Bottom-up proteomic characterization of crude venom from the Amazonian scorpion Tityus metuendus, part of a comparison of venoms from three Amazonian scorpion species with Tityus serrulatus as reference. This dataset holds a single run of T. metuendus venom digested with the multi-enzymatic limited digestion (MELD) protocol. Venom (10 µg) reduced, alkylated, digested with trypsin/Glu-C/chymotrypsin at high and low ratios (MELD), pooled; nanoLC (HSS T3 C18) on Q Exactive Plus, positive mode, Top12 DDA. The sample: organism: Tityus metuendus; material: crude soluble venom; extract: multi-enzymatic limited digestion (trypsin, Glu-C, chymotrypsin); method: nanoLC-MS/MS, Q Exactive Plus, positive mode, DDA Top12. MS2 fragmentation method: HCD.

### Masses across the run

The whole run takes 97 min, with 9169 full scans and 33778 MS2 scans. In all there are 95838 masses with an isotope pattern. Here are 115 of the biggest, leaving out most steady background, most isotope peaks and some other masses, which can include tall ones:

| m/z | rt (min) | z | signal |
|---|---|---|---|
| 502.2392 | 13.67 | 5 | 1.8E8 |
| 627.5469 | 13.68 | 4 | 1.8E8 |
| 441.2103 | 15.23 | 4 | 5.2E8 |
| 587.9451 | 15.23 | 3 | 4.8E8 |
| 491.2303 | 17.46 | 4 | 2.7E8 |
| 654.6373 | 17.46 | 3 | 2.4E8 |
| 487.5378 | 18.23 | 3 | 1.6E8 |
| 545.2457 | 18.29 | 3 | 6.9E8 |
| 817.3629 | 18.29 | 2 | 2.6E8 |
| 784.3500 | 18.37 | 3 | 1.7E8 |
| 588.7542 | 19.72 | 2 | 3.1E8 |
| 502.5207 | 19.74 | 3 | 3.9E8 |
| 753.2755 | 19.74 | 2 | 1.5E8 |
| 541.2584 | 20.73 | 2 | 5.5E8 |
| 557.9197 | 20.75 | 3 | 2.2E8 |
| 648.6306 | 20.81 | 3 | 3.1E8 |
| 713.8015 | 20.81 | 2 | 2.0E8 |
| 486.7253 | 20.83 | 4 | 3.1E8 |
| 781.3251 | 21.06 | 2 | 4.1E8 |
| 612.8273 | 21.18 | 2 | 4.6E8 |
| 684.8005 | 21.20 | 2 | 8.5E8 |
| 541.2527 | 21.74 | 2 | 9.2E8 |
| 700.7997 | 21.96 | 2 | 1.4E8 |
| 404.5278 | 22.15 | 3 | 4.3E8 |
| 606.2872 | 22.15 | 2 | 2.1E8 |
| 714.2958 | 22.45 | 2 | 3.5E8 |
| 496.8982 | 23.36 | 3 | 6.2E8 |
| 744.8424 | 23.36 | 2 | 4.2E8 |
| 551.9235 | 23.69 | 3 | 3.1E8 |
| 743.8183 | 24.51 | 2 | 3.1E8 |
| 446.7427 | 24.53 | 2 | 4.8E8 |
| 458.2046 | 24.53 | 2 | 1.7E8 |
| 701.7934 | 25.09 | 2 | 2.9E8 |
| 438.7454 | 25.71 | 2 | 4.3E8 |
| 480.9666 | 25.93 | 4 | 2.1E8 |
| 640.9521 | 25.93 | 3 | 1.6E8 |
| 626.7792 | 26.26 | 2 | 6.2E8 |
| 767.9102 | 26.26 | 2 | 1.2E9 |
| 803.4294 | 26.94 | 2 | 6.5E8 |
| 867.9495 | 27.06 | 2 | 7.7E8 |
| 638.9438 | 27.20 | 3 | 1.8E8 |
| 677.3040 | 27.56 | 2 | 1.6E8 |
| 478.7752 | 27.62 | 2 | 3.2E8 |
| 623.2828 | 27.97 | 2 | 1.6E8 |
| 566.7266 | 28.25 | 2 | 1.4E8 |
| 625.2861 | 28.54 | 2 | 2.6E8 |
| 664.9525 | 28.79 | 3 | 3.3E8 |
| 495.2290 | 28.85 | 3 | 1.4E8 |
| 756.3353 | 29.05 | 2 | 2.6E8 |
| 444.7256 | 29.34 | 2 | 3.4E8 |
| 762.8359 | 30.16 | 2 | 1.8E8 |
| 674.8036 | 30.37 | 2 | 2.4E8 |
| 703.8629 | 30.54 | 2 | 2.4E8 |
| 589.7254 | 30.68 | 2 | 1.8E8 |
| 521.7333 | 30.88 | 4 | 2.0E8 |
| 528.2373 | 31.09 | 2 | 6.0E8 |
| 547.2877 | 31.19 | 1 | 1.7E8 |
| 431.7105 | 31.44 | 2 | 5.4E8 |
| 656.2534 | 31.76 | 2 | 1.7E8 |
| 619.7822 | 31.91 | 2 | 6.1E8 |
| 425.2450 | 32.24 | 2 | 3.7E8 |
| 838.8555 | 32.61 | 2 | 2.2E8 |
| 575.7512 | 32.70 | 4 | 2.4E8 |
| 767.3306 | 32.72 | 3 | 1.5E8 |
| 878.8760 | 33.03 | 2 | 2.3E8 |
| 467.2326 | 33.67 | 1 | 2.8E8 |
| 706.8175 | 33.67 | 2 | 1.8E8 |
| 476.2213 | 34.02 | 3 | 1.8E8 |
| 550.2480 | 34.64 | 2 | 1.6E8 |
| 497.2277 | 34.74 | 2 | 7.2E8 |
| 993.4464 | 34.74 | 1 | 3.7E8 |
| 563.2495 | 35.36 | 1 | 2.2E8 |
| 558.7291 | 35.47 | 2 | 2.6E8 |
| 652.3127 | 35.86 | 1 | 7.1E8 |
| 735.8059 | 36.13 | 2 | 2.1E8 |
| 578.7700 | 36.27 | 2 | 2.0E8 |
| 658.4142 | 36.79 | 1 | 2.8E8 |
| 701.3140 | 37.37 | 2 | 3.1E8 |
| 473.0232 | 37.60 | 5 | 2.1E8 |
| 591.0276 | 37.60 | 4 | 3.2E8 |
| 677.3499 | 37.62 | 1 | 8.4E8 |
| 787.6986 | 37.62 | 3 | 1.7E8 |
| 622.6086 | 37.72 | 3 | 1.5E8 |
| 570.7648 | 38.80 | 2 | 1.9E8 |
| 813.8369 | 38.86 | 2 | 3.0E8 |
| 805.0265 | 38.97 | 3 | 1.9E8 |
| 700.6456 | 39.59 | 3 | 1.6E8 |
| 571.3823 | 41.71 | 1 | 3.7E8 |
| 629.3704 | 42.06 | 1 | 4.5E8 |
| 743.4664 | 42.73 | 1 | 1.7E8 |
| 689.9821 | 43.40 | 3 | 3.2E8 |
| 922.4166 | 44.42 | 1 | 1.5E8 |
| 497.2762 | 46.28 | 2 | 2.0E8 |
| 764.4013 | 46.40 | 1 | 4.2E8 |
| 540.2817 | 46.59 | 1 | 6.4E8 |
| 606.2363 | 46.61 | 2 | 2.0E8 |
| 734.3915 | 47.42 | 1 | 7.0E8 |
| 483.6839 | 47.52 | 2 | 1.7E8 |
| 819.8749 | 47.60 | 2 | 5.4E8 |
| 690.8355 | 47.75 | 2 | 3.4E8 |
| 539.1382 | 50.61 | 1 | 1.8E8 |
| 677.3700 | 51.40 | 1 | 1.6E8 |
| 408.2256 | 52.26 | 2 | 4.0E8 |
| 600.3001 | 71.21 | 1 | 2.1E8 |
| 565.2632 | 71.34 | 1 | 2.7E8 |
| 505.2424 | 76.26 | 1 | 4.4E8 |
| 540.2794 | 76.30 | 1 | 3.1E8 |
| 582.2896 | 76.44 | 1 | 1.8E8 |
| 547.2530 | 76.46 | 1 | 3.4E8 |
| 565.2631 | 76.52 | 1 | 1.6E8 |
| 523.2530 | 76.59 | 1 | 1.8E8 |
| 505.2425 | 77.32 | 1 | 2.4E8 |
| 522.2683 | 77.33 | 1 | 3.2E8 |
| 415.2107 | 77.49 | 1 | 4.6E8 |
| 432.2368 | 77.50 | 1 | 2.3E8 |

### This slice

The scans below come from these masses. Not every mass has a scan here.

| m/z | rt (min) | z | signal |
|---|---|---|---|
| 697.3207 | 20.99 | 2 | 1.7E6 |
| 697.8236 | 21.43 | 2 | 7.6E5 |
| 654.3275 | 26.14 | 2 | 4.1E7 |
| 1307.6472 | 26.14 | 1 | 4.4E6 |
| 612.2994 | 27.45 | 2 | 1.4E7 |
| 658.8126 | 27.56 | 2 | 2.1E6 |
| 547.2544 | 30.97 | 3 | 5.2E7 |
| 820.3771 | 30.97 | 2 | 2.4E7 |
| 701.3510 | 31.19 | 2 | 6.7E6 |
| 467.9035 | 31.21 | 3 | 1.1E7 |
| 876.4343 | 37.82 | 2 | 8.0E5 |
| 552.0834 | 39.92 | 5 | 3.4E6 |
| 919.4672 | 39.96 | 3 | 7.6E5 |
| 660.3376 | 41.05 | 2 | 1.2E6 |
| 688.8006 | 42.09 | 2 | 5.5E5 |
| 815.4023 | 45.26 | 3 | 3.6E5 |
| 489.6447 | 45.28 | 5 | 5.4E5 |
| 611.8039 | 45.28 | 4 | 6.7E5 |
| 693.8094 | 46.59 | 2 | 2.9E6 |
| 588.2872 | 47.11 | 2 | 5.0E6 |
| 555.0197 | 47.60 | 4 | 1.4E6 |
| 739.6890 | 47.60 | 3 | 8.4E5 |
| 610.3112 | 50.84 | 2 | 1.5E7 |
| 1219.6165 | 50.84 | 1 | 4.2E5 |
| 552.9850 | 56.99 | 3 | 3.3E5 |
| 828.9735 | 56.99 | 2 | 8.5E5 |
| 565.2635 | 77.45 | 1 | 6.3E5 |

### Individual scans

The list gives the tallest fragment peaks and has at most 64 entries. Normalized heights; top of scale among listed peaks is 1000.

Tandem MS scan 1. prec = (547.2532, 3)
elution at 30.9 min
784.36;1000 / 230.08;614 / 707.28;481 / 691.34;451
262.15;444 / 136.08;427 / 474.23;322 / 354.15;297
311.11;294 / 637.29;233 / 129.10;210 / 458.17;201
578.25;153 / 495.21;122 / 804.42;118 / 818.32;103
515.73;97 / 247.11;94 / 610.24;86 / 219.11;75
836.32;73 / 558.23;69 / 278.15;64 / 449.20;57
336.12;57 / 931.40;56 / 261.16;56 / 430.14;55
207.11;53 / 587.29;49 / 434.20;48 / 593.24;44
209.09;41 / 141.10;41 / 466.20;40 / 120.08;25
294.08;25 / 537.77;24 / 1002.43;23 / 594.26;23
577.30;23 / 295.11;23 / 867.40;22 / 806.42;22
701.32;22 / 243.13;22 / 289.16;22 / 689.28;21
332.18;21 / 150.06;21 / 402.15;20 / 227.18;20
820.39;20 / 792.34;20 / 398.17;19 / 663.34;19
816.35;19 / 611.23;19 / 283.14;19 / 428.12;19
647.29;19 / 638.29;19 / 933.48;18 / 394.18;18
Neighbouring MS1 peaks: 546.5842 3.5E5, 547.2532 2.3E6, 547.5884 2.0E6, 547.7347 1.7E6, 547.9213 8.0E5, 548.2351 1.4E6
Peak assignments:
  495.21 y(5)
  610.24 y(6) +D
  707.28 y(7) +P
  354.15 y(7)²⁺
  836.32 y(8) +E
  578.25 b(5)
  691.34 b(6) +L
  804.42 b(7) +I
  689.28 y(7)-H2O
  818.32 y(8)-H2O
  931.40 y(9)-H2O
  466.20 y(9)-H2O²⁺
  398.17 b(4)-NH3
  663.34 a(6)
  336.12 internal-DGY
  449.20 internal-DGYL
  136.08 immonium Y
Rank 1: NKDGYLIEPDGCKMG (prob. 0.90)

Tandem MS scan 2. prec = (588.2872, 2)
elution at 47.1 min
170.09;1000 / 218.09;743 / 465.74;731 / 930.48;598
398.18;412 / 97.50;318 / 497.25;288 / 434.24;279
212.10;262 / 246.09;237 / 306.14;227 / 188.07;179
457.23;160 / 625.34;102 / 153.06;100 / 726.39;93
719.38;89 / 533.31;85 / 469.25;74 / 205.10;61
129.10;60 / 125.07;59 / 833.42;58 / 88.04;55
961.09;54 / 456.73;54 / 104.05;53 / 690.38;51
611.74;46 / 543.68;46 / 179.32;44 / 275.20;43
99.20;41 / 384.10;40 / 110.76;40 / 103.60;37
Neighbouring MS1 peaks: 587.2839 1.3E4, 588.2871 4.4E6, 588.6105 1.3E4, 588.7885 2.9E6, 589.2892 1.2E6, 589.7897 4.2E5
Peak assignments:
  205.10 y(1) +W
  306.14 y(2) +T
  434.24 y(3) +K
  533.31 y(4) +V
  719.38 y(5) +W
  833.42 y(6) +N
  930.48 y(7) +P
  465.74 y(7)²⁺
  246.09 b(2) +NM
  456.73 y(7)-H2O²⁺
  457.23 y(7)-NH3²⁺
  218.09 a(2)
  212.10 internal-PN
  398.18 internal-PNW
  497.25 internal-PNWV
  625.34 internal-PNWVK
  726.39 internal-PNWVKT
  104.05 immonium M
Rank 1: NMPNWVKTW (prob. 0.99)

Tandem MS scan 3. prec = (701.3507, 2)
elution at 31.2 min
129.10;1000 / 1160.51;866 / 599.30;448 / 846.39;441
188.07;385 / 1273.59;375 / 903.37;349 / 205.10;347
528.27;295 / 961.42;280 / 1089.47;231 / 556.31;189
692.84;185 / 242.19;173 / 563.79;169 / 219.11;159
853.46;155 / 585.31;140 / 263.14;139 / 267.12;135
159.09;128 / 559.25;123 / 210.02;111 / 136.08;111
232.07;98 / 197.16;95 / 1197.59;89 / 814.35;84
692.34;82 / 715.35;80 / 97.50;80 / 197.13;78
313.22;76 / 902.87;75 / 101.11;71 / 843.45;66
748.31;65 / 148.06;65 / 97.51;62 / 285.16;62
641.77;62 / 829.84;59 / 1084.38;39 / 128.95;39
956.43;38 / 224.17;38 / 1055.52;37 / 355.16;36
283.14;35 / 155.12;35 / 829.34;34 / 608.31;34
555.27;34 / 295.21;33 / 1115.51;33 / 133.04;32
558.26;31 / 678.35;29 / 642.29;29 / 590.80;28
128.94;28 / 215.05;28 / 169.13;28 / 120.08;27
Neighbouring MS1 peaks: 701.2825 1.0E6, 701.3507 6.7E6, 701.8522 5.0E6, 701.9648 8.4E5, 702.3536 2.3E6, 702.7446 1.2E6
Peak assignments:
  205.10 y(1) +W
  559.25 y(5)
  715.35 y(6) +R
  846.39 y(7) +M
  961.42 y(8) +D
  1089.47 y(9) +Q
  1160.51 y(10) +A
  1273.59 y(11) +L
  242.19 b(2) +KL
  313.22 b(3) +A
  556.31 b(5) +QD
  843.45 b(7) +MR
  528.27 b(9)²⁺ +PD
  563.79 b(10)²⁺ +A
  599.30 b(11)²⁺ +A
  224.17 b(2)-H2O
  295.21 b(3)-H2O
  555.27 b(10)-NH3²⁺
  101.11 a(1)
  692.34 parent-H2O²⁺
  692.84 parent-NH3²⁺
  355.16 internal-PDAA
  159.09 immonium W
Rank 1: KLAQDMRPDAAW (prob. 0.99)

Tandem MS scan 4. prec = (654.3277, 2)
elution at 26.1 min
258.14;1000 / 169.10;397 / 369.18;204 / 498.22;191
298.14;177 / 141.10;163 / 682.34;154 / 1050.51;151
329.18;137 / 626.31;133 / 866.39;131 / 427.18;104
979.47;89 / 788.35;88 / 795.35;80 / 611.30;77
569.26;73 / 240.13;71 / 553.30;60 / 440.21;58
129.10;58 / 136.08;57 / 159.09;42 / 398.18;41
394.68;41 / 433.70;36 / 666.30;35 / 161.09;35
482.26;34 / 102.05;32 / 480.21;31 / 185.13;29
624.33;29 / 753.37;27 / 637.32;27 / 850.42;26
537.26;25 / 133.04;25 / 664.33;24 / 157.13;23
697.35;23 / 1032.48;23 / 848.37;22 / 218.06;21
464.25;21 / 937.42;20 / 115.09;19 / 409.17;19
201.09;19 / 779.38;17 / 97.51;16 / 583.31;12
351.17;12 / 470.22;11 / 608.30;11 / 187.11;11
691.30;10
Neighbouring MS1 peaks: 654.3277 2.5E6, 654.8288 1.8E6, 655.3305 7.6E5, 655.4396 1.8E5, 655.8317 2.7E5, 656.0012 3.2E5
Peak assignments:
  161.09 y(2) +AA
  258.14 y(3) +P
  329.18 y(4) +A
  626.31 y(7) +PAE
  697.35 y(8) +A
  185.13 b(2) +LA
  482.26 b(5) +PAE
  611.30 b(6) +E
  682.34 b(7) +A
  850.42 b(9) +PA
  979.47 b(10) +E
  1050.51 b(11) +A
  240.13 y(3)-H2O
  440.21 y(5)-H2O
  608.30 y(7)-H2O
  937.42 y(10)-H2O
  464.25 b(5)-H2O
  664.33 b(7)-H2O
  157.13 a(2)
  583.31 a(6)
  141.10 internal-AP-CO
  169.10 internal-AP
  201.09 internal-AE
  298.14 internal-PAE
  369.18 internal-APAE
  427.18 internal-PAEE
  498.22 internal-PAEEA
  537.26 internal-PAEAPA
  102.05 immonium E
Rank 1: LAPAEEAPAEAPAA (prob. 0.99)

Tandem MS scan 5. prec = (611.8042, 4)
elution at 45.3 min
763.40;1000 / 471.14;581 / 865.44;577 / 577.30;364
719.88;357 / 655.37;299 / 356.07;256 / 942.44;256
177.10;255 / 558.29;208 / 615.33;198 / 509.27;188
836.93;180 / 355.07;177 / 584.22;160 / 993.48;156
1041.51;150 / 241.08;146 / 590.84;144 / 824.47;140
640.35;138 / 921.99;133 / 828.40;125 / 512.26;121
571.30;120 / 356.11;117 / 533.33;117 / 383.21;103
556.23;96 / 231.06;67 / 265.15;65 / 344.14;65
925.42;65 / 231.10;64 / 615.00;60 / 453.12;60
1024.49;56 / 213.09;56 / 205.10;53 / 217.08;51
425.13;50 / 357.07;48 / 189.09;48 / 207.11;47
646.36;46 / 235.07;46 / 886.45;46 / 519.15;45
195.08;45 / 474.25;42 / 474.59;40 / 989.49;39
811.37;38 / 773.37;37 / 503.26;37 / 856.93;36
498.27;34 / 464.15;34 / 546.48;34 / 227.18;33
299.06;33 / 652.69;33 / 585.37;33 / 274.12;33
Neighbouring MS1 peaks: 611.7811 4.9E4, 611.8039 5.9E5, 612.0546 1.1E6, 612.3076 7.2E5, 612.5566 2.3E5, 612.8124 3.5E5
Peak assignments:
  383.21 y(3) +HRA
  512.26 y(4) +E
  640.35 y(5) +K
  824.47 y(7) +AI
  533.33 y(9)²⁺ +LK
  590.84 y(10)²⁺ +D
  655.37 y(11)²⁺ +E
  719.88 y(12)²⁺ +E
  763.40 y(13)²⁺ +S
  509.27 y(13)³⁺
  836.93 y(14)²⁺ +F
  558.29 y(14)³⁺
  865.44 y(15)²⁺ +G
  577.30 y(15)³⁺
  921.99 y(16)²⁺ +L
  615.00 y(16)³⁺
  652.69 y(17)³⁺ +L
  646.36 y(11)-H2O²⁺
  856.93 y(15)-NH3²⁺
  241.08 b(2)-H2O
  356.11 b(3)-H2O
  471.14 b(4)-H2O
  584.22 b(5)-H2O
  231.10 a(2)
  177.10 internal-GF-CO
  189.09 internal-SE-CO
  205.10 internal-GF
  217.08 internal-SE
  227.18 internal-LL
  231.06 internal-DD
  344.14 internal-DDL
Rank 1: EEDDLLGFSEEDLKAIKEHRA (prob. 0.99)

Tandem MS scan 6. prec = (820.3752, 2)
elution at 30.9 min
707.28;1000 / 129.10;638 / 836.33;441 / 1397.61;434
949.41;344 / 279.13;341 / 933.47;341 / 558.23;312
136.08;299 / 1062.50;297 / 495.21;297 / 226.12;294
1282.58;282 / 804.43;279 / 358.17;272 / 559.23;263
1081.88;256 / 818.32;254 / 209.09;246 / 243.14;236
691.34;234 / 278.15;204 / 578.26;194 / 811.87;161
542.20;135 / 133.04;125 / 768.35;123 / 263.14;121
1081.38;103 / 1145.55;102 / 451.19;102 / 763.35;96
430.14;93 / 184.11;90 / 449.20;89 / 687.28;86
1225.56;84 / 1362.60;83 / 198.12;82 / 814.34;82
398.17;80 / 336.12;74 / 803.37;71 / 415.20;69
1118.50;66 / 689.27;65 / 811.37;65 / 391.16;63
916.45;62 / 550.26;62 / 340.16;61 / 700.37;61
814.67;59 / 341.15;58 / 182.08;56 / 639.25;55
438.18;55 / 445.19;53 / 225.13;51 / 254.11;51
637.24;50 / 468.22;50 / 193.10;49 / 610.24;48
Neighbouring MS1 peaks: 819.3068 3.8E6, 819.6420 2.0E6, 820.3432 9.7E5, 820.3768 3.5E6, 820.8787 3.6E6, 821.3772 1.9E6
Same neutral mass as scan 1, in a different charge state and at about the same time. The peaks in common include scan 1's b(5), b(6), b(7), y(5), y(6), y(7) and y(8).
Peak assignments:
  438.18 y(4)
  495.21 y(5) +G
  610.24 y(6) +D
  707.28 y(7) +P
  836.33 y(8) +E
  949.41 y(9) +I
  1062.50 y(10) +L
  1225.56 y(11) +Y
  1282.58 y(12) +G
  1397.61 y(13) +D
  763.35 y(14)²⁺ +K
  243.14 b(2) +NK
  358.17 b(3) +D
  415.20 b(4) +G
  578.26 b(5) +Y
  691.34 b(6) +L
  804.43 b(7) +I
  933.47 b(8) +E
  1145.55 b(10) +PD
  818.32 y(8)-H2O
  225.13 b(2)-H2O
  226.12 b(2)-NH3
  340.16 b(3)-H2O
  341.15 b(3)-NH3
  398.17 b(4)-NH3
  916.45 b(8)-NH3
  550.26 a(5)
  811.37 parent-H2O²⁺
  811.87 parent-NH3²⁺
  336.12 internal-DGY
  449.20 internal-DGYL
  136.08 immonium Y
Rank 1: NKDGYLIEPDGCKMG (prob. 0.99)

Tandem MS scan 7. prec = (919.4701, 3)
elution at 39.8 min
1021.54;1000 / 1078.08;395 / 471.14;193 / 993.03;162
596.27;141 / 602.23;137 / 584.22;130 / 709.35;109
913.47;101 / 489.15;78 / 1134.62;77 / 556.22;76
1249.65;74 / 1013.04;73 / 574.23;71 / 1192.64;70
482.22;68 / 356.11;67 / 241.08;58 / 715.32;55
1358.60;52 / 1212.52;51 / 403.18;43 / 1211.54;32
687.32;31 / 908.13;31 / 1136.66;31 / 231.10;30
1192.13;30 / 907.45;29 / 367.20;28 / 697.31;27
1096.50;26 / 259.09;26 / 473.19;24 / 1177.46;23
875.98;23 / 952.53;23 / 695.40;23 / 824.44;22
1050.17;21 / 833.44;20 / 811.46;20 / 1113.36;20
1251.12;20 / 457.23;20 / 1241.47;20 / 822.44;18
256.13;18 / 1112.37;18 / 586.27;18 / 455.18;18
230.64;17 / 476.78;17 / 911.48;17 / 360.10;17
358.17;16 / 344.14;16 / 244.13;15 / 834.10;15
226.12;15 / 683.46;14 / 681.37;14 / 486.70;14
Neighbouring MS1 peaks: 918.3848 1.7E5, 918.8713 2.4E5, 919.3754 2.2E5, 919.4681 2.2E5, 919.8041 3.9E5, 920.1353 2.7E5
Compared with scan 5, this peptide measures about 312.20 Da heavier. Moved by the same mass, divided by the ion's charge: that scan's y(3) to 695.40 (y(6) here), y(4) to 824.44 (y(7) here), y(5) to 952.53 (y(8) here), y(7) to 1136.66 (y(10) here), y(11)²⁺ to 811.46 (y(14)²⁺ here).
Peak assignments:
  695.40 y(6)
  824.44 y(7) +E
  952.53 y(8) +K
  476.78 y(8)²⁺
  1136.66 y(10) +AI
  811.46 y(14)²⁺
  875.98 y(15)²⁺ +E
  993.03 y(17)²⁺ +FS
  1021.54 y(18)²⁺ +G
  1078.08 y(19)²⁺ +L
  1134.62 y(20)²⁺ +L
  1192.13 y(21)²⁺ +D
  1249.65 y(22)²⁺ +D
  259.09 b(2) +EE
  489.15 b(4) +DD
  602.23 b(5) +L
  715.32 b(6) +L
  1013.04 y(18)-NH3²⁺
  241.08 b(2)-H2O
  356.11 b(3)-H2O
  471.14 b(4)-H2O
  584.22 b(5)-H2O
  697.31 b(6)-H2O
  231.10 a(2)
  574.23 a(5)
  687.32 a(6)
  913.47 parent-H2O³⁺
  344.14 internal-DDL
  360.10 internal-EDD
  457.23 internal-DDLL
  473.19 internal-EDDL
  1192.64 y(21)²⁺+i
Rank 1: EEDDLLGFSEEDLKAIKEHRAKNA-(amid) (prob. 0.99)

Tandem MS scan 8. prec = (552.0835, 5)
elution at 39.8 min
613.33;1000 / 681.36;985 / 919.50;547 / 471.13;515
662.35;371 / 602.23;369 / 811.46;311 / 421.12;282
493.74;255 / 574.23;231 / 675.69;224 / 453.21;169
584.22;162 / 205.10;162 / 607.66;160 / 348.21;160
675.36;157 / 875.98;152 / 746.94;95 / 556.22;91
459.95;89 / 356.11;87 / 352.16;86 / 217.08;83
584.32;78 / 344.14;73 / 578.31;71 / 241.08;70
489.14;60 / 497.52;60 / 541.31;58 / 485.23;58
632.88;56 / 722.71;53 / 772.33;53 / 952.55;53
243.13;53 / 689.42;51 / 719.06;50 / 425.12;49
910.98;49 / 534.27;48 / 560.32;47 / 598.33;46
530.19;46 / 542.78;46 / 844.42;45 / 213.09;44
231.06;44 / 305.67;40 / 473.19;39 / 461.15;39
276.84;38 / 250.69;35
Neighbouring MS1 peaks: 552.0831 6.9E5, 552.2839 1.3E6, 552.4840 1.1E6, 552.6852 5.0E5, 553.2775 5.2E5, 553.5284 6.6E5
The same neutral mass as scan 7, at another charge and at about the same time. Recurring here: that scan's b(4), b(5), y(8), y(14)²⁺ and y(15)²⁺.
Peak assignments:
  348.21 y(6)²⁺
  952.55 y(8) +KE
  632.88 y(11)²⁺ +KAI
  689.42 y(12)²⁺ +L
  459.95 y(12)³⁺
  746.94 y(13)²⁺ +D
  811.46 y(14)²⁺ +E
  541.31 y(14)³⁺
  875.98 y(15)²⁺ +E
  584.32 y(15)³⁺
  919.50 y(16)²⁺ +S
  613.33 y(16)³⁺
  662.35 y(17)³⁺ +F
  681.36 y(18)³⁺ +G
  719.06 y(19)³⁺ +L
  489.14 b(4)
  602.23 b(5) +L
  772.33 b(7) +LG
  560.32 y(10)-NH3²⁺
  910.98 y(16)-NH3²⁺
  241.08 b(2)-H2O
  356.11 b(3)-H2O
  471.13 b(4)-H2O
  584.22 b(5)-H2O
  461.15 a(4)
  574.23 a(5)
  205.10 internal-GF
  217.08 internal-SE
  231.06 internal-DD
  344.14 internal-DDL
  473.19 internal-EDDL
Rank 1: EEDDLLGFSEEDLKAIKEHRAKNA-(amid) (prob. 0.99)

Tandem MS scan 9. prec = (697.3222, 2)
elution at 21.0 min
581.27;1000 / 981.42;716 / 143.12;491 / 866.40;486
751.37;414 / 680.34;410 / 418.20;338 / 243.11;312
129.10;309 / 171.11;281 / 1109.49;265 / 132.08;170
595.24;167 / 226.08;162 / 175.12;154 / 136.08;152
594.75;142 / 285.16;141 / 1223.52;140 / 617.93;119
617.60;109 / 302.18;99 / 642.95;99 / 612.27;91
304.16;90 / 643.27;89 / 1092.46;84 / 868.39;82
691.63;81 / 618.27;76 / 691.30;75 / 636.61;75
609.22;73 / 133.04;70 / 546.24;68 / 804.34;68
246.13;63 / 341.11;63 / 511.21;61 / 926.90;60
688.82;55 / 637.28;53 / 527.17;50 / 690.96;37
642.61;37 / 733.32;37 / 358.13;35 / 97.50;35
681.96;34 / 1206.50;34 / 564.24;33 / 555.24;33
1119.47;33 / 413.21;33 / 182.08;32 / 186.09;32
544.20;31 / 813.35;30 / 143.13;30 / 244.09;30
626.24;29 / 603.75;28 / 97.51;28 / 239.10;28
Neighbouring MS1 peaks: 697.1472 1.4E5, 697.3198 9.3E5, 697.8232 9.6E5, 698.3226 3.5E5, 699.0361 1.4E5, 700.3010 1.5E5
Peak assignments:
  175.12 y(1) +R
  304.16 y(2) +E
  418.20 y(3) +N
  581.27 y(4) +Y
  680.34 y(5) +V
  751.37 y(6) +A
  866.40 y(7) +D
  981.42 y(8) +D
  1109.49 y(9) +Q
  555.24 y(9)²⁺
  1223.52 y(10) +N
  612.27 y(10)²⁺
  171.11 b(2) +GL
  285.16 b(3) +N
  413.21 b(4) +Q
  643.27 b(6) +DD
  564.24 y(4)-NH3
  1092.46 y(9)-NH3
  546.24 y(9)-H2O²⁺
  1206.50 y(10)-NH3
  603.75 y(10)-NH3²⁺
  511.21 b(5)-NH3
  626.24 b(6)-NH3
  143.12 a(2)
  243.11 internal-NQ
  244.09 internal-QD
  358.13 internal-NQD
  136.08 immonium Y
Rank 1: GLNQDDAVYNER (prob. 0.99)

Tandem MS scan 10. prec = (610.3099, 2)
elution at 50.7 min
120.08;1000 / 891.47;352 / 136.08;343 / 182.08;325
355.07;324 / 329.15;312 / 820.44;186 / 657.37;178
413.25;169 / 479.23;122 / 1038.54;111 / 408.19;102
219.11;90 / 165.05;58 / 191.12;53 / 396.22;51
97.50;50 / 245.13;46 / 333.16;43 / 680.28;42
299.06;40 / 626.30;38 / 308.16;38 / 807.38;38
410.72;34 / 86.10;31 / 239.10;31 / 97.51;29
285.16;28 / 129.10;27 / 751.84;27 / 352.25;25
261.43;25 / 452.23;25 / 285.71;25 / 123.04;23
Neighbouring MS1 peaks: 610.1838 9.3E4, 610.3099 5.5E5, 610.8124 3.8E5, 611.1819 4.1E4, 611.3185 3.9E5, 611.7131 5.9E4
Peak assignments:
  182.08 y(1) +Y
  329.15 y(2) +F
  807.38 y(6)
  413.25 b(4)
  657.37 b(6) +PF
  820.44 b(7) +Y
  410.72 b(7)²⁺
  891.47 b(8) +A
  1038.54 b(9) +F
  396.22 b(4)-NH3
  191.12 internal-AF-CO
  219.11 internal-AF
  245.13 internal-PF
  285.16 internal-NAV
  408.19 internal-PFY
  479.23 internal-PFYA
  626.30 internal-PFYAF
  120.08 immonium F
  136.08 immonium Y
Rank 1: KNAVPFYAFY (prob. 0.90)

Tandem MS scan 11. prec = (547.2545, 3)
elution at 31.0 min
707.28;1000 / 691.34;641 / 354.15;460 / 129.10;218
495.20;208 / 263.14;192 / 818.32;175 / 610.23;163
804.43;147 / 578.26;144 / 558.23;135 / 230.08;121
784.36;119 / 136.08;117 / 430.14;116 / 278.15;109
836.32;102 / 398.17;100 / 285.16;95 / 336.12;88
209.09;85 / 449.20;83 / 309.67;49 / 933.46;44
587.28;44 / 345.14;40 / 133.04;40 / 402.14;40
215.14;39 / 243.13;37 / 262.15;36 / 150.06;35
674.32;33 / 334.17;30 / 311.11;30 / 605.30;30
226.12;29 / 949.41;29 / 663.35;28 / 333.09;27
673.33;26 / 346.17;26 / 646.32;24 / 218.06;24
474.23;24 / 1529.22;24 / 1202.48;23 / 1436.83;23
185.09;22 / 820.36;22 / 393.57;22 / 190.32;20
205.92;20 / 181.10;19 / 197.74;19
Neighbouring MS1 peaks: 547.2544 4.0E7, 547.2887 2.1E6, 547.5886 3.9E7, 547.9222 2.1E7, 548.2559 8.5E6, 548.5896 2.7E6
Same precursor as scan 1 and at about the same time. Shared peaks include that scan's b(5), b(6), b(7), y(5), y(6), y(7), y(7)²⁺ and y(8).
Peak assignments:
  495.20 y(5)
  610.23 y(6) +D
  707.28 y(7) +P
  354.15 y(7)²⁺
  836.32 y(8) +E
  949.41 y(9) +I
  578.26 b(5)
  691.34 b(6) +L
  346.17 b(6)²⁺
  804.43 b(7) +I
  933.46 b(8) +E
  345.14 y(7)-H2O²⁺
  818.32 y(8)-H2O
  226.12 b(2)-NH3
  398.17 b(4)-NH3
  673.33 b(6)-H2O
  215.14 internal-IE-CO
  243.13 internal-IE
  336.12 internal-DGY
  449.20 internal-DGYL
  136.08 immonium Y
Rank 1: NKDGYLIEPDGCKMG (prob. 0.90)

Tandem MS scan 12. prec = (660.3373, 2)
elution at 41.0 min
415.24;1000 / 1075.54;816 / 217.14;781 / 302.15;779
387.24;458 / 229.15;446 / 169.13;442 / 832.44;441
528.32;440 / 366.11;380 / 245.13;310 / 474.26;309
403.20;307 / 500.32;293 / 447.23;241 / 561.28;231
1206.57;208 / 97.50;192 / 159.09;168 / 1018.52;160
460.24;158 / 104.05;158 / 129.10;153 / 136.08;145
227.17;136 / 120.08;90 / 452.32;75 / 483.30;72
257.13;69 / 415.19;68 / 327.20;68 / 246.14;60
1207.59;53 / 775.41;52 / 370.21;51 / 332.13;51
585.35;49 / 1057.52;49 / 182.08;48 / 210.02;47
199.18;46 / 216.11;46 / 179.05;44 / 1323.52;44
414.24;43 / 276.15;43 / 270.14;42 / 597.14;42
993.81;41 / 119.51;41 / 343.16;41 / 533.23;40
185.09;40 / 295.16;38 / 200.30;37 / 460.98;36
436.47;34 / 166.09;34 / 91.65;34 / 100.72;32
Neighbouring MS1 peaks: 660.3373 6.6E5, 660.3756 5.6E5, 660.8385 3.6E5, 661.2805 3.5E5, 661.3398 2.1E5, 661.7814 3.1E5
Peak assignments:
  276.15 y(2) +KE
  474.26 y(4) +PT
  561.28 y(5) +S
  775.41 y(7) +TI
  832.44 y(8) +G
  1018.52 y(9) +W
  1075.54 y(10) +G
  1206.57 y(11) +M
  245.13 b(2) +IM
  302.15 b(3) +G
  1057.52 y(10)-H2O
  217.14 a(2)
  185.09 internal-SP
  327.20 internal-PTK
  104.05 immonium M
  159.09 immonium W
Rank 1: IMGWGTISPTKE (prob. 0.99)

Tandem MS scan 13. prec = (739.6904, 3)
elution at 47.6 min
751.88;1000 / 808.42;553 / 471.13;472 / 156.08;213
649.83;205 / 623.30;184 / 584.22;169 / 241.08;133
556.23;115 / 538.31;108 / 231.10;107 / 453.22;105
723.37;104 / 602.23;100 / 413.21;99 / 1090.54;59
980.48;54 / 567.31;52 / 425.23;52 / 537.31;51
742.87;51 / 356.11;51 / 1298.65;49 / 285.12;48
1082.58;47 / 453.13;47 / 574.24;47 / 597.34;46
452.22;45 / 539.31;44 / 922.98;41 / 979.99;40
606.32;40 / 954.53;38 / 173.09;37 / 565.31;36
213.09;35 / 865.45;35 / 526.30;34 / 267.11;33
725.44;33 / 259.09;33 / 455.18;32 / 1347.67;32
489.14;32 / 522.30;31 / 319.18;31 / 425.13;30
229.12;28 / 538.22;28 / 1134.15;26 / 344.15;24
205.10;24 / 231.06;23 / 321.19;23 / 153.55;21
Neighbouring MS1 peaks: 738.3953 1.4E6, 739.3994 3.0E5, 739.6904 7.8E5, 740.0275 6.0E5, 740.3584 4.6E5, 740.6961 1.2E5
Relative to scan 5, this peptide measures about 227.14 Da lighter. Shifted by that mass, divided by the ion's charge: scan 5's y(3) to 156.08 (y(1) here), y(4) to 285.12 (y(2) here), y(5) to 413.21 (y(3) here), y(7) to 597.34 (y(5) here), y(12)²⁺ to 606.32 (y(10)²⁺ here).
Peak assignments:
  156.08 y(1) +H
  285.12 y(2) +E
  413.21 y(3) +K
  526.30 y(4) +I
  597.34 y(5) +A
  725.44 y(6) +K
  1082.58 y(9) +EDL
  606.32 y(10)²⁺ +E
  1298.65 y(11) +S
  649.83 y(11)²⁺
  723.37 y(12)²⁺ +F
  751.88 y(13)²⁺ +G
  808.42 y(14)²⁺ +L
  979.99 y(17)²⁺ +DDL
  259.09 b(2) +EE
  489.14 b(4) +DD
  602.23 b(5) +L
  267.11 y(2)-H2O
  742.87 y(13)-H2O²⁺
  241.08 b(2)-H2O
  356.11 b(3)-H2O
  471.13 b(4)-H2O
  584.22 b(5)-H2O
  231.10 a(2)
  574.24 a(5)
  205.10 internal-GF
  344.15 internal-DDL
  980.48 y(17)²⁺+i
Rank 1: EEDDLLGFSEEDLKAIKEH (prob. 0.99)

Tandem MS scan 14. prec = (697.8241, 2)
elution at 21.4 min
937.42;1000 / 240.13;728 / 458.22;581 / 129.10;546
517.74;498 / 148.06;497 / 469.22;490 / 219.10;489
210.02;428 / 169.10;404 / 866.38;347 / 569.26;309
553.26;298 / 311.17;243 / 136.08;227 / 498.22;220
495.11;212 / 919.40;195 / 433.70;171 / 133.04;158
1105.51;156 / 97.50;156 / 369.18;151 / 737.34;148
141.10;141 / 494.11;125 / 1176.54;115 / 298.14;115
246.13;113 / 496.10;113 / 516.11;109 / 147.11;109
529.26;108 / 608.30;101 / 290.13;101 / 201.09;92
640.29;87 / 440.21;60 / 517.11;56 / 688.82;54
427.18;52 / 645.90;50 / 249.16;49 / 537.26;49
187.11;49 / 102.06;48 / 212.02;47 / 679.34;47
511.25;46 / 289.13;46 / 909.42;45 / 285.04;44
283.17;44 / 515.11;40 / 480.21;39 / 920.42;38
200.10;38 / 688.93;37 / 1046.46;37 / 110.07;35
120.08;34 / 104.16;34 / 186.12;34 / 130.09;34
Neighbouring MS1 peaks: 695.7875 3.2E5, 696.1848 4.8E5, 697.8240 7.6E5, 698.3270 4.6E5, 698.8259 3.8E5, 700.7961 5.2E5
Peak assignments:
  148.06 y(1) +E
  219.10 y(2) +A
  290.13 y(3) +A
  458.22 y(5) +PA
  529.26 y(6) +A
  169.10 b(2) +AP
  240.13 b(3) +A
  369.18 b(4) +E
  498.22 b(5) +E
  569.26 b(6) +A
  737.34 b(8) +PA
  866.38 b(9) +E
  937.42 b(10) +A
  1105.51 b(12) +PA
  1176.54 b(13) +A
  201.09 y(2)-H2O
  440.21 y(5)-H2O
  511.25 y(6)-H2O
  640.29 y(7)-H2O
  480.21 b(5)-H2O
  919.40 b(10)-H2O
  141.10 a(2)
  909.42 a(10)
  688.82 parent-H2O²⁺
  298.14 internal-PAE
  311.17 internal-APAA
  427.18 internal-PAEE
  537.26 internal-PAEAPA
  102.06 immonium E
Rank 1: APAEEAPAEAPAAAE (prob. 0.99)

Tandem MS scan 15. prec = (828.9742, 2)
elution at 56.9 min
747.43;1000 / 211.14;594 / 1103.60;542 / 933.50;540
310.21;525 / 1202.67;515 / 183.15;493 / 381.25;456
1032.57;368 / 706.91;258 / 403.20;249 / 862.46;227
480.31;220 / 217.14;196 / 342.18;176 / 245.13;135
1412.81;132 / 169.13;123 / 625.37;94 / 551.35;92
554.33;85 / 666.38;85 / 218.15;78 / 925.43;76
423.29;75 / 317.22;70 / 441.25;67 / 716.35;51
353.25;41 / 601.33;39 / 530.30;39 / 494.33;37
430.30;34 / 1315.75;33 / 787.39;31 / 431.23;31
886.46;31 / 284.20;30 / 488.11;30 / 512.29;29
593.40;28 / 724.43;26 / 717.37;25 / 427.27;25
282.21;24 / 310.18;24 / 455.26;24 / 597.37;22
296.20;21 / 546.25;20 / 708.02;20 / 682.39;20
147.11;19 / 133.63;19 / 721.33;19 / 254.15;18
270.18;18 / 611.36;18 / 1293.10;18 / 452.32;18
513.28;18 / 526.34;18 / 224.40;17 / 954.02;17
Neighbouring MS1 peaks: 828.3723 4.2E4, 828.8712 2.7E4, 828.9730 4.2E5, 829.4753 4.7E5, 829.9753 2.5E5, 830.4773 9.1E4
Peak assignments:
  147.11 y(1) +K
  218.15 y(2) +A
  317.22 y(3) +V
  430.30 y(4) +L
  747.43 y(7) +PGY
  862.46 y(8) +D
  933.50 y(9) +A
  1032.57 y(10) +V
  1103.60 y(11) +A
  1202.67 y(12) +V
  1315.75 y(13) +I
  1412.81 y(14) +P
  706.91 y(14)²⁺
  245.13 b(2) +IM
  342.18 b(3) +P
  455.26 b(4) +I
  554.33 b(5) +V
  625.37 b(6) +A
  724.43 b(7) +V
  217.14 a(2)
  427.27 a(4)
  526.34 a(5)
  597.37 a(6)
  183.15 internal-PI-CO
  211.14 internal-PI
  270.18 internal-VAV
  284.20 internal-IVA
  310.21 internal-PIV
  381.25 internal-PIVA
  431.23 internal-PGYL
  441.25 internal-MPIV
  480.31 internal-PIVAV
  530.30 internal-PGYLV
  551.35 internal-PIVAVA
  601.33 internal-PGYLVA
Rank 1: IMPIVAVADPGYLVAK (prob. 0.99)

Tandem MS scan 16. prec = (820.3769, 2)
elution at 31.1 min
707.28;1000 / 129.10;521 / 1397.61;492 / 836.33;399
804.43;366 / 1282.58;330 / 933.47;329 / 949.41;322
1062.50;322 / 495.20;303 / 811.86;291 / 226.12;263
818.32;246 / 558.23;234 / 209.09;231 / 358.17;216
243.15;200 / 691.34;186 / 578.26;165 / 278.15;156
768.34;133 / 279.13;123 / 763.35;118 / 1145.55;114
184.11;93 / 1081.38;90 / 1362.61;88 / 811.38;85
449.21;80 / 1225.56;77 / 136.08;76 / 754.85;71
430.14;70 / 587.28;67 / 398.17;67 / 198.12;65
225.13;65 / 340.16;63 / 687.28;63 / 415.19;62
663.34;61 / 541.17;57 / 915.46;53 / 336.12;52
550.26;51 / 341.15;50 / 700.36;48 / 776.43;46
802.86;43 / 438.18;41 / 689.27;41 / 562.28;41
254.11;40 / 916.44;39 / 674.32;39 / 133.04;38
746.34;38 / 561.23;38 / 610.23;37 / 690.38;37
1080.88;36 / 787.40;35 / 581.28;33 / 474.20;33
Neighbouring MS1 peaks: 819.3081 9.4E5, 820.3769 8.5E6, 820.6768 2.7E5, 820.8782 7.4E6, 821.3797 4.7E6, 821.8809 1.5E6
The same neutral mass as scan 1, at another charge and at about the same time. The peaks in common include scan 1's b(5), b(6), b(7), y(5), y(6), y(7) and y(8).
Peak assignments:
  438.18 y(4)
  495.20 y(5) +G
  610.23 y(6) +D
  707.28 y(7) +P
  836.33 y(8) +E
  949.41 y(9) +I
  1062.50 y(10) +L
  1225.56 y(11) +Y
  1282.58 y(12) +G
  1397.61 y(13) +D
  763.35 y(14)²⁺ +K
  243.15 b(2) +NK
  358.17 b(3) +D
  415.19 b(4) +G
  578.26 b(5) +Y
  691.34 b(6) +L
  804.43 b(7) +I
  933.47 b(8) +E
  1145.55 b(10) +PD
  689.27 y(7)-H2O
  818.32 y(8)-H2O
  225.13 b(2)-H2O
  226.12 b(2)-NH3
  340.16 b(3)-H2O
  341.15 b(3)-NH3
  398.17 b(4)-NH3
  561.23 b(5)-NH3
  674.32 b(6)-NH3
  787.40 b(7)-NH3
  915.46 b(8)-H2O
  916.44 b(8)-NH3
  550.26 a(5)
  776.43 a(7)
  811.38 parent-H2O²⁺
  811.86 parent-NH3²⁺
  336.12 internal-DGY
  136.08 immonium Y
Rank 1: NKDGYLIEPDGCKMG (prob. 0.99)

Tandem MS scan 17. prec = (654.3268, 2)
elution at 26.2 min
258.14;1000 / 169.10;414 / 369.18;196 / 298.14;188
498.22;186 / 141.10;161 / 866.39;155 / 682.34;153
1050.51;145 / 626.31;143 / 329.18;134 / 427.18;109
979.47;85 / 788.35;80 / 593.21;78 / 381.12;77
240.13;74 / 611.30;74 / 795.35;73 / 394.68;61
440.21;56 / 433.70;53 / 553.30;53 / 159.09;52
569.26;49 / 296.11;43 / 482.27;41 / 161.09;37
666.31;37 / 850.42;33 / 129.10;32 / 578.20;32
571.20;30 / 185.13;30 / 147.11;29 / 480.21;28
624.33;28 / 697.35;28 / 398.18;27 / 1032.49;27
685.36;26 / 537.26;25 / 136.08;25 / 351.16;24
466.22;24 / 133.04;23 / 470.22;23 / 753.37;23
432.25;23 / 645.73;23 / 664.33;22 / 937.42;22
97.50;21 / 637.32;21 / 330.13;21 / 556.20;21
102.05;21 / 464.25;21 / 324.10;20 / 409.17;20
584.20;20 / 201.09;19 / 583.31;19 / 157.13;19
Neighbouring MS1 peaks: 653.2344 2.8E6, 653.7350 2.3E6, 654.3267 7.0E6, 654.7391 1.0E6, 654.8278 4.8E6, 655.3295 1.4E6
The same precursor as scan 4 and at about the same time. The peaks in common include that scan's b(9), b(10), b(11), y(2), y(3), y(4), y(7) and y(8).
Peak assignments:
  161.09 y(2) +AA
  258.14 y(3) +P
  329.18 y(4) +A
  626.31 y(7) +PAE
  697.35 y(8) +A
  185.13 b(2) +LA
  611.30 b(6)
  682.34 b(7) +A
  850.42 b(9) +PA
  979.47 b(10) +E
  1050.51 b(11) +A
  240.13 y(3)-H2O
  440.21 y(5)-H2O
  937.42 y(10)-H2O
  464.25 b(5)-H2O
  664.33 b(7)-H2O
  1032.49 b(11)-H2O
  157.13 a(2)
  583.31 a(6)
  141.10 internal-AP-CO
  169.10 internal-AP
  201.09 internal-AE
  298.14 internal-PAE
  330.13 internal-AEE
  369.18 internal-APAE
  427.18 internal-PAEE
  498.22 internal-PAEEA
  537.26 internal-PAEAPA
  102.05 immonium E
Rank 1: LAPAEEAPAEAPAA (prob. 0.99)

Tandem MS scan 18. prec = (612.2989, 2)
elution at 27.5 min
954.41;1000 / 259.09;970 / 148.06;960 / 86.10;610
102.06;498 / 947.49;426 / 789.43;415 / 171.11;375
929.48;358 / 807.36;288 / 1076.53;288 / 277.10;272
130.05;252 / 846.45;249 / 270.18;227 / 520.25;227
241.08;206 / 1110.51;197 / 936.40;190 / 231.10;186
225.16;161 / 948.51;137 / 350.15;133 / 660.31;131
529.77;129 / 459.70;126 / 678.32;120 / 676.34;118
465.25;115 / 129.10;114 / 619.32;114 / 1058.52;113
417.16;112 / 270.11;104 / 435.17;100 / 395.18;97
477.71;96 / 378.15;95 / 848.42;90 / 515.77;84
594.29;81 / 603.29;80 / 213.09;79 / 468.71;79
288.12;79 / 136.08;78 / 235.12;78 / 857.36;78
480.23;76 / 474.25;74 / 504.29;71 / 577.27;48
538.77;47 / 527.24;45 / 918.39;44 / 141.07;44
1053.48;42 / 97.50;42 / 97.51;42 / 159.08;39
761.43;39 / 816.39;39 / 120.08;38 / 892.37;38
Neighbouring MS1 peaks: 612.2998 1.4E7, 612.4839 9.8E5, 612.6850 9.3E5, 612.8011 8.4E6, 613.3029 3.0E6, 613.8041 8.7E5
Peak assignments:
  148.06 y(1) +E
  277.10 y(2) +E
  378.15 y(3) +T
  435.17 y(4) +G
  857.36 y(8)
  954.41 y(9) +P
  477.71 y(9)²⁺
  1053.48 y(10) +V
  527.24 y(10)²⁺
  1110.51 y(11) +G
  171.11 b(2) +LG
  270.18 b(3) +V
  504.29 b(5) +PH
  619.32 b(6) +D
  676.34 b(7) +G
  789.43 b(8) +I
  846.45 b(9) +G
  947.49 b(10) +T
  474.25 b(10)²⁺
  1076.53 b(11) +E
  538.77 b(11)²⁺
  130.05 y(1)-H2O
  259.09 y(2)-H2O
  417.16 y(4)-H2O
  936.40 y(9)-H2O
  468.71 y(9)-H2O²⁺
  929.48 b(10)-H2O
  465.25 b(10)-H2O²⁺
  1058.52 b(11)-H2O
  529.77 b(11)-H2O²⁺
  761.43 a(8)
  603.29 parent-H2O²⁺
  141.07 internal-GT-H2O
  159.08 internal-GT
  213.09 internal-TE-H2O
  231.10 internal-TE
  235.12 internal-PH
  270.11 internal-GTE-H2O
  288.12 internal-GTE
  350.15 internal-PHD
  520.25 internal-PHDGI
  577.27 internal-PHDGIG
  86.10 immonium L/I
  102.06 immonium E
Rank 1: LGVPHDGIGTEE (prob. 0.99)

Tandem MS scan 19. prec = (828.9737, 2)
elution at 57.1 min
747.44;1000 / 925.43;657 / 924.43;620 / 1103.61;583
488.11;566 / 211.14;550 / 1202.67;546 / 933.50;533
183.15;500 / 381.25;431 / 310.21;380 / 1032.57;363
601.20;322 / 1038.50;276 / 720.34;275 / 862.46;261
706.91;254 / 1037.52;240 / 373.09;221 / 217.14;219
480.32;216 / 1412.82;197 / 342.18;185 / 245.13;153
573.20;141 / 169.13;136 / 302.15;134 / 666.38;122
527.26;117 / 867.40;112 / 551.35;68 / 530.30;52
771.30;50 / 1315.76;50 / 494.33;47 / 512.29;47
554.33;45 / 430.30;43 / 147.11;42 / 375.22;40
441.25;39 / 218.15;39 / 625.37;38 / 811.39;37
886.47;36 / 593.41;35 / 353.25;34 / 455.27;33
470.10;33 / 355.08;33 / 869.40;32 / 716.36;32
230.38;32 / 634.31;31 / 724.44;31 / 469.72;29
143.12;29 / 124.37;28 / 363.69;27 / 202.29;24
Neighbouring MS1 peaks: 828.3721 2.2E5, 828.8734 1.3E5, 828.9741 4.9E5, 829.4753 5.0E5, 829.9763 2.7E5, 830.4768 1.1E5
The same precursor as scan 15 and at about the same time. The peaks in common include that scan's y(8), y(9), y(10), y(11), y(12), y(13), y(14) and y(14)²⁺.
Peak assignments:
  147.11 y(1) +K
  218.15 y(2) +A
  430.30 y(4) +LV
  747.44 y(7) +PGY
  862.46 y(8) +D
  933.50 y(9) +A
  1032.57 y(10) +V
  1103.61 y(11) +A
  1202.67 y(12) +V
  1315.76 y(13) +I
  1412.82 y(14) +P
  706.91 y(14)²⁺
  245.13 b(2) +IM
  342.18 b(3) +P
  455.27 b(4) +I
  554.33 b(5) +V
  625.37 b(6) +A
  724.44 b(7) +V
  217.14 a(2)
  183.15 internal-PI-CO
  211.14 internal-PI
  310.21 internal-PIV
  381.25 internal-PIVA
  441.25 internal-MPIV
  480.32 internal-PIVAV
  530.30 internal-PGYLV
  551.35 internal-PIVAVA
Rank 1: IMPIVAVADPGYLVAK (prob. 0.99)

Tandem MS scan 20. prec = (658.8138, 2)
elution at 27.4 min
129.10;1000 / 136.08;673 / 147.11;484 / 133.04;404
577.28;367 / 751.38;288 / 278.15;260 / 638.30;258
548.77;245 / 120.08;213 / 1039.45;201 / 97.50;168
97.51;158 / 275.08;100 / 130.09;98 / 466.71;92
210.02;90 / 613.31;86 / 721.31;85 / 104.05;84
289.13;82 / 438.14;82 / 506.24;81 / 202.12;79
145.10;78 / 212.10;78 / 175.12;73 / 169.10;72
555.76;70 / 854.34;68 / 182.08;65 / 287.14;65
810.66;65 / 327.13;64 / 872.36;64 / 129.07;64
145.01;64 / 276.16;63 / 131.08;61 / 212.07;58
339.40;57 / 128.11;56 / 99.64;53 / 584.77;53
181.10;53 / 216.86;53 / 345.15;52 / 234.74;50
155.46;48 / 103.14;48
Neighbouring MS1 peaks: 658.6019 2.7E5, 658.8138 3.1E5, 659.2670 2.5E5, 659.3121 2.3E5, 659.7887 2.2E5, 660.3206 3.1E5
Peak assignments: none made
Rank 1: not identified

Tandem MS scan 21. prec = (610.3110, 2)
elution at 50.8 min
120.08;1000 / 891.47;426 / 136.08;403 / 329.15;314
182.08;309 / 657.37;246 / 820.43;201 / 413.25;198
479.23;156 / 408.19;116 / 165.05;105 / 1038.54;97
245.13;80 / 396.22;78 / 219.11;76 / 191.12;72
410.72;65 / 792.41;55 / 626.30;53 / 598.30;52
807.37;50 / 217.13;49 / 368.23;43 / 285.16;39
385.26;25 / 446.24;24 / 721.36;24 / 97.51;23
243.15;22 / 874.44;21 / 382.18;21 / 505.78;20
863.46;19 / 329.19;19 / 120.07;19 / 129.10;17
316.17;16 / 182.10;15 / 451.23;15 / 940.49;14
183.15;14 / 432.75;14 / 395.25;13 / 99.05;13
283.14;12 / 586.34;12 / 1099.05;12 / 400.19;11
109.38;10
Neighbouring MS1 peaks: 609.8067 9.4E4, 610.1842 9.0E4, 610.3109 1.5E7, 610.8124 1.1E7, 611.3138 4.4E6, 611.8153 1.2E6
The same precursor as scan 10 and at about the same time. The peaks in common include that scan's b(6), b(7), b(7)²⁺, b(8), b(9), y(1), y(2) and y(6).
Peak assignments:
  182.08 y(1) +Y
  329.15 y(2) +F
  400.19 y(3) +A
  807.37 y(6) +PFY
  243.15 b(2) +KN
  413.25 b(4) +AV
  657.37 b(6) +PF
  329.19 b(6)²⁺
  820.43 b(7) +Y
  410.72 b(7)²⁺
  891.47 b(8) +A
  446.24 b(8)²⁺
  1038.54 b(9) +F
  382.18 y(3)-H2O
  396.22 b(4)-NH3
  874.44 b(8)-NH3
  385.26 a(4)
  191.12 internal-AF-CO
  217.13 internal-PF-CO
  219.11 internal-AF
  245.13 internal-PF
  285.16 internal-NAV
  408.19 internal-PFY
  479.23 internal-PFYA
  626.30 internal-PFYAF
  120.08 immonium F
  136.08 immonium Y
Rank 1: KNAVPFYAFY (prob. 0.95)

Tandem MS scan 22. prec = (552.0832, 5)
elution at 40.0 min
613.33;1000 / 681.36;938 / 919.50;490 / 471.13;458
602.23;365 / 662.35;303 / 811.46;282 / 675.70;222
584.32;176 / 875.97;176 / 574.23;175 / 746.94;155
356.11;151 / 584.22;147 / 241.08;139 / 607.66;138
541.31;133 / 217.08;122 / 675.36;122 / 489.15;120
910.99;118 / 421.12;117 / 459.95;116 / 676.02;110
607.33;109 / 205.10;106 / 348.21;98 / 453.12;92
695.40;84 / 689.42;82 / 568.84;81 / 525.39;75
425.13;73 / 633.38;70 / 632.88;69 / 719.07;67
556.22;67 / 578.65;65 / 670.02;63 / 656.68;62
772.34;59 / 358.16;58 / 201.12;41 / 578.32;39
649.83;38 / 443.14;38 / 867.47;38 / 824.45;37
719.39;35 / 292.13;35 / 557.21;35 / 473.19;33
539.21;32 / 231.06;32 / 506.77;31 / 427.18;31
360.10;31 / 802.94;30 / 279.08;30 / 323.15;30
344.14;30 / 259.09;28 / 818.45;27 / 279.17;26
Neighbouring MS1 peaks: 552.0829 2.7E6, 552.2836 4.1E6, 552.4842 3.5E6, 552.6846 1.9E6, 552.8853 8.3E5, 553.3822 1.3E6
Same precursor as scan 8 and at about the same time. Recurring here: scan 8's y(14)²⁺, y(14)³⁺, y(15)²⁺, y(15)³⁺, y(16)²⁺, y(16)³⁺, y(17)³⁺ and y(18)³⁺.
Peak assignments:
  695.40 y(6)
  348.21 y(6)²⁺
  824.45 y(7) +E
  568.84 y(10)²⁺ +AIK
  632.88 y(11)²⁺ +K
  689.42 y(12)²⁺ +L
  459.95 y(12)³⁺
  746.94 y(13)²⁺ +D
  811.46 y(14)²⁺ +E
  541.31 y(14)³⁺
  875.97 y(15)²⁺ +E
  584.32 y(15)³⁺
  919.50 y(16)²⁺ +S
  613.33 y(16)³⁺
  662.35 y(17)³⁺ +F
  681.36 y(18)³⁺ +G
  259.09 b(2) +EE
  489.15 b(4) +DD
  602.23 b(5) +L
  772.34 b(7) +LG
  802.94 y(14)-NH3²⁺
  867.47 y(15)-NH3²⁺
  910.99 y(16)-NH3²⁺
  241.08 b(2)-H2O
  356.11 b(3)-H2O
  471.13 b(4)-H2O
  584.22 b(5)-H2O
  574.23 a(5)
  205.10 internal-GF
  217.08 internal-SE
  231.06 internal-DD
  292.13 internal-GFS
  344.14 internal-DDL
  358.16 internal-EDL
  360.10 internal-EDD
  473.19 internal-EDDL
  633.38 y(11)²⁺+i
Rank 1: EEDDLLGFSEEDLKAIKEHRAKNA-(amid) (prob. 0.99)

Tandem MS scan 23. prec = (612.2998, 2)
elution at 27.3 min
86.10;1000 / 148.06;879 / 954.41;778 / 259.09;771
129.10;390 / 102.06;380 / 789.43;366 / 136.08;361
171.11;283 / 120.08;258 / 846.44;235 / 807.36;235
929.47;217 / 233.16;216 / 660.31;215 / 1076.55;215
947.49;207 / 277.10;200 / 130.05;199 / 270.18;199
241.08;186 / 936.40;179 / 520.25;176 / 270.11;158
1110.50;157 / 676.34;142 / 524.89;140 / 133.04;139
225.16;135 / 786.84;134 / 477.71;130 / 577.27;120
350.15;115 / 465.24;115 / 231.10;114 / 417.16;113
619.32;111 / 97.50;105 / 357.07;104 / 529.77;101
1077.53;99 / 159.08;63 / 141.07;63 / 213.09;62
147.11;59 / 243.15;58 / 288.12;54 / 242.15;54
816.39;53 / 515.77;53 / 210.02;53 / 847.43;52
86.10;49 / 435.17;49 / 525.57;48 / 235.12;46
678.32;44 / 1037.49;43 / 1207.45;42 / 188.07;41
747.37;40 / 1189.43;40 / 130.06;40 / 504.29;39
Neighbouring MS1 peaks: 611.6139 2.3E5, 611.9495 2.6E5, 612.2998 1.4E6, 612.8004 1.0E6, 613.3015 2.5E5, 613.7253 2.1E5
Same precursor as scan 18 and at about the same time. The peaks in common include scan 18's b(10), b(11), y(1), y(2), y(4), y(9), y(9)²⁺ and y(11).
Peak assignments:
  148.06 y(1) +E
  277.10 y(2) +E
  435.17 y(4) +GT
  954.41 y(9)
  477.71 y(9)²⁺
  1110.50 y(11) +GV
  171.11 b(2) +LG
  270.18 b(3) +V
  504.29 b(5) +PH
  619.32 b(6) +D
  676.34 b(7) +G
  789.43 b(8) +I
  846.44 b(9) +G
  947.49 b(10) +T
  1076.55 b(11) +E
  130.05 y(1)-H2O
  259.09 y(2)-H2O
  417.16 y(4)-H2O
  936.40 y(9)-H2O
  929.47 b(10)-H2O
  465.24 b(10)-H2O²⁺
  529.77 b(11)-H2O²⁺
  141.07 internal-GT-H2O
  159.08 internal-GT
  213.09 internal-TE-H2O
  231.10 internal-TE
  235.12 internal-PH
  270.11 internal-GTE-H2O
  288.12 internal-GTE
  350.15 internal-PHD
  520.25 internal-PHDGI
  577.27 internal-PHDGIG
  86.10 immonium L/I
  102.06 immonium E
Rank 1: LGVPHDGIGTEE (prob. 0.99)

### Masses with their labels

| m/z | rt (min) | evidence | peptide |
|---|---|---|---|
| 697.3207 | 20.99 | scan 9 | GLNQDDAVYNER |
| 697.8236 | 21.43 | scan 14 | APAEEAPAEAPAAAE |
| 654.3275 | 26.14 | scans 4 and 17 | LAPAEEAPAEAPAA |
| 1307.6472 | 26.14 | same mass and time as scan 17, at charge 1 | LAPAEEAPAEAPAA |
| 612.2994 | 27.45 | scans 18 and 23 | LGVPHDGIGTEE |
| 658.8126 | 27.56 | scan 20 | unlabelled |
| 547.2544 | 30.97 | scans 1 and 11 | NKDGYLIEPDGCKMG |
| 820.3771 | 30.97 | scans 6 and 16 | NKDGYLIEPDGCKMG |
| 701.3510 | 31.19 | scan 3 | KLAQDMRPDAAW |
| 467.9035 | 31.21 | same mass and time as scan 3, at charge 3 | KLAQDMRPDAAW |
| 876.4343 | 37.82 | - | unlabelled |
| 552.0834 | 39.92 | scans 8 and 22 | EEDDLLGFSEEDLKAIKEHRAKNA-(amid) |
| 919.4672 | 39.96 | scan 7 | EEDDLLGFSEEDLKAIKEHRAKNA-(amid) |
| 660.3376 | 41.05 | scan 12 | IMGWGTISPTKE |
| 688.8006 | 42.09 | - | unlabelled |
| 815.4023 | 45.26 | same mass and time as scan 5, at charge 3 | EEDDLLGFSEEDLKAIKEHRA |
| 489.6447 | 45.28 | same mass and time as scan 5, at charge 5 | EEDDLLGFSEEDLKAIKEHRA |
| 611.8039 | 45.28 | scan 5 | EEDDLLGFSEEDLKAIKEHRA |
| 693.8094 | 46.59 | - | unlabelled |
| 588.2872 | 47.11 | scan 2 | NMPNWVKTW |
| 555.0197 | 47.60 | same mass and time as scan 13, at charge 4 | EEDDLLGFSEEDLKAIKEH |
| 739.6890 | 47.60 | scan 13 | EEDDLLGFSEEDLKAIKEH |
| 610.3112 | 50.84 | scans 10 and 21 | KNAVPFYAFY |
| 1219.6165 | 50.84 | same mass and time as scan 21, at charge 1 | KNAVPFYAFY |
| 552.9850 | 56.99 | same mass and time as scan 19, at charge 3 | IMPIVAVADPGYLVAK |
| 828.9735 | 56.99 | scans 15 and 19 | IMPIVAVADPGYLVAK |
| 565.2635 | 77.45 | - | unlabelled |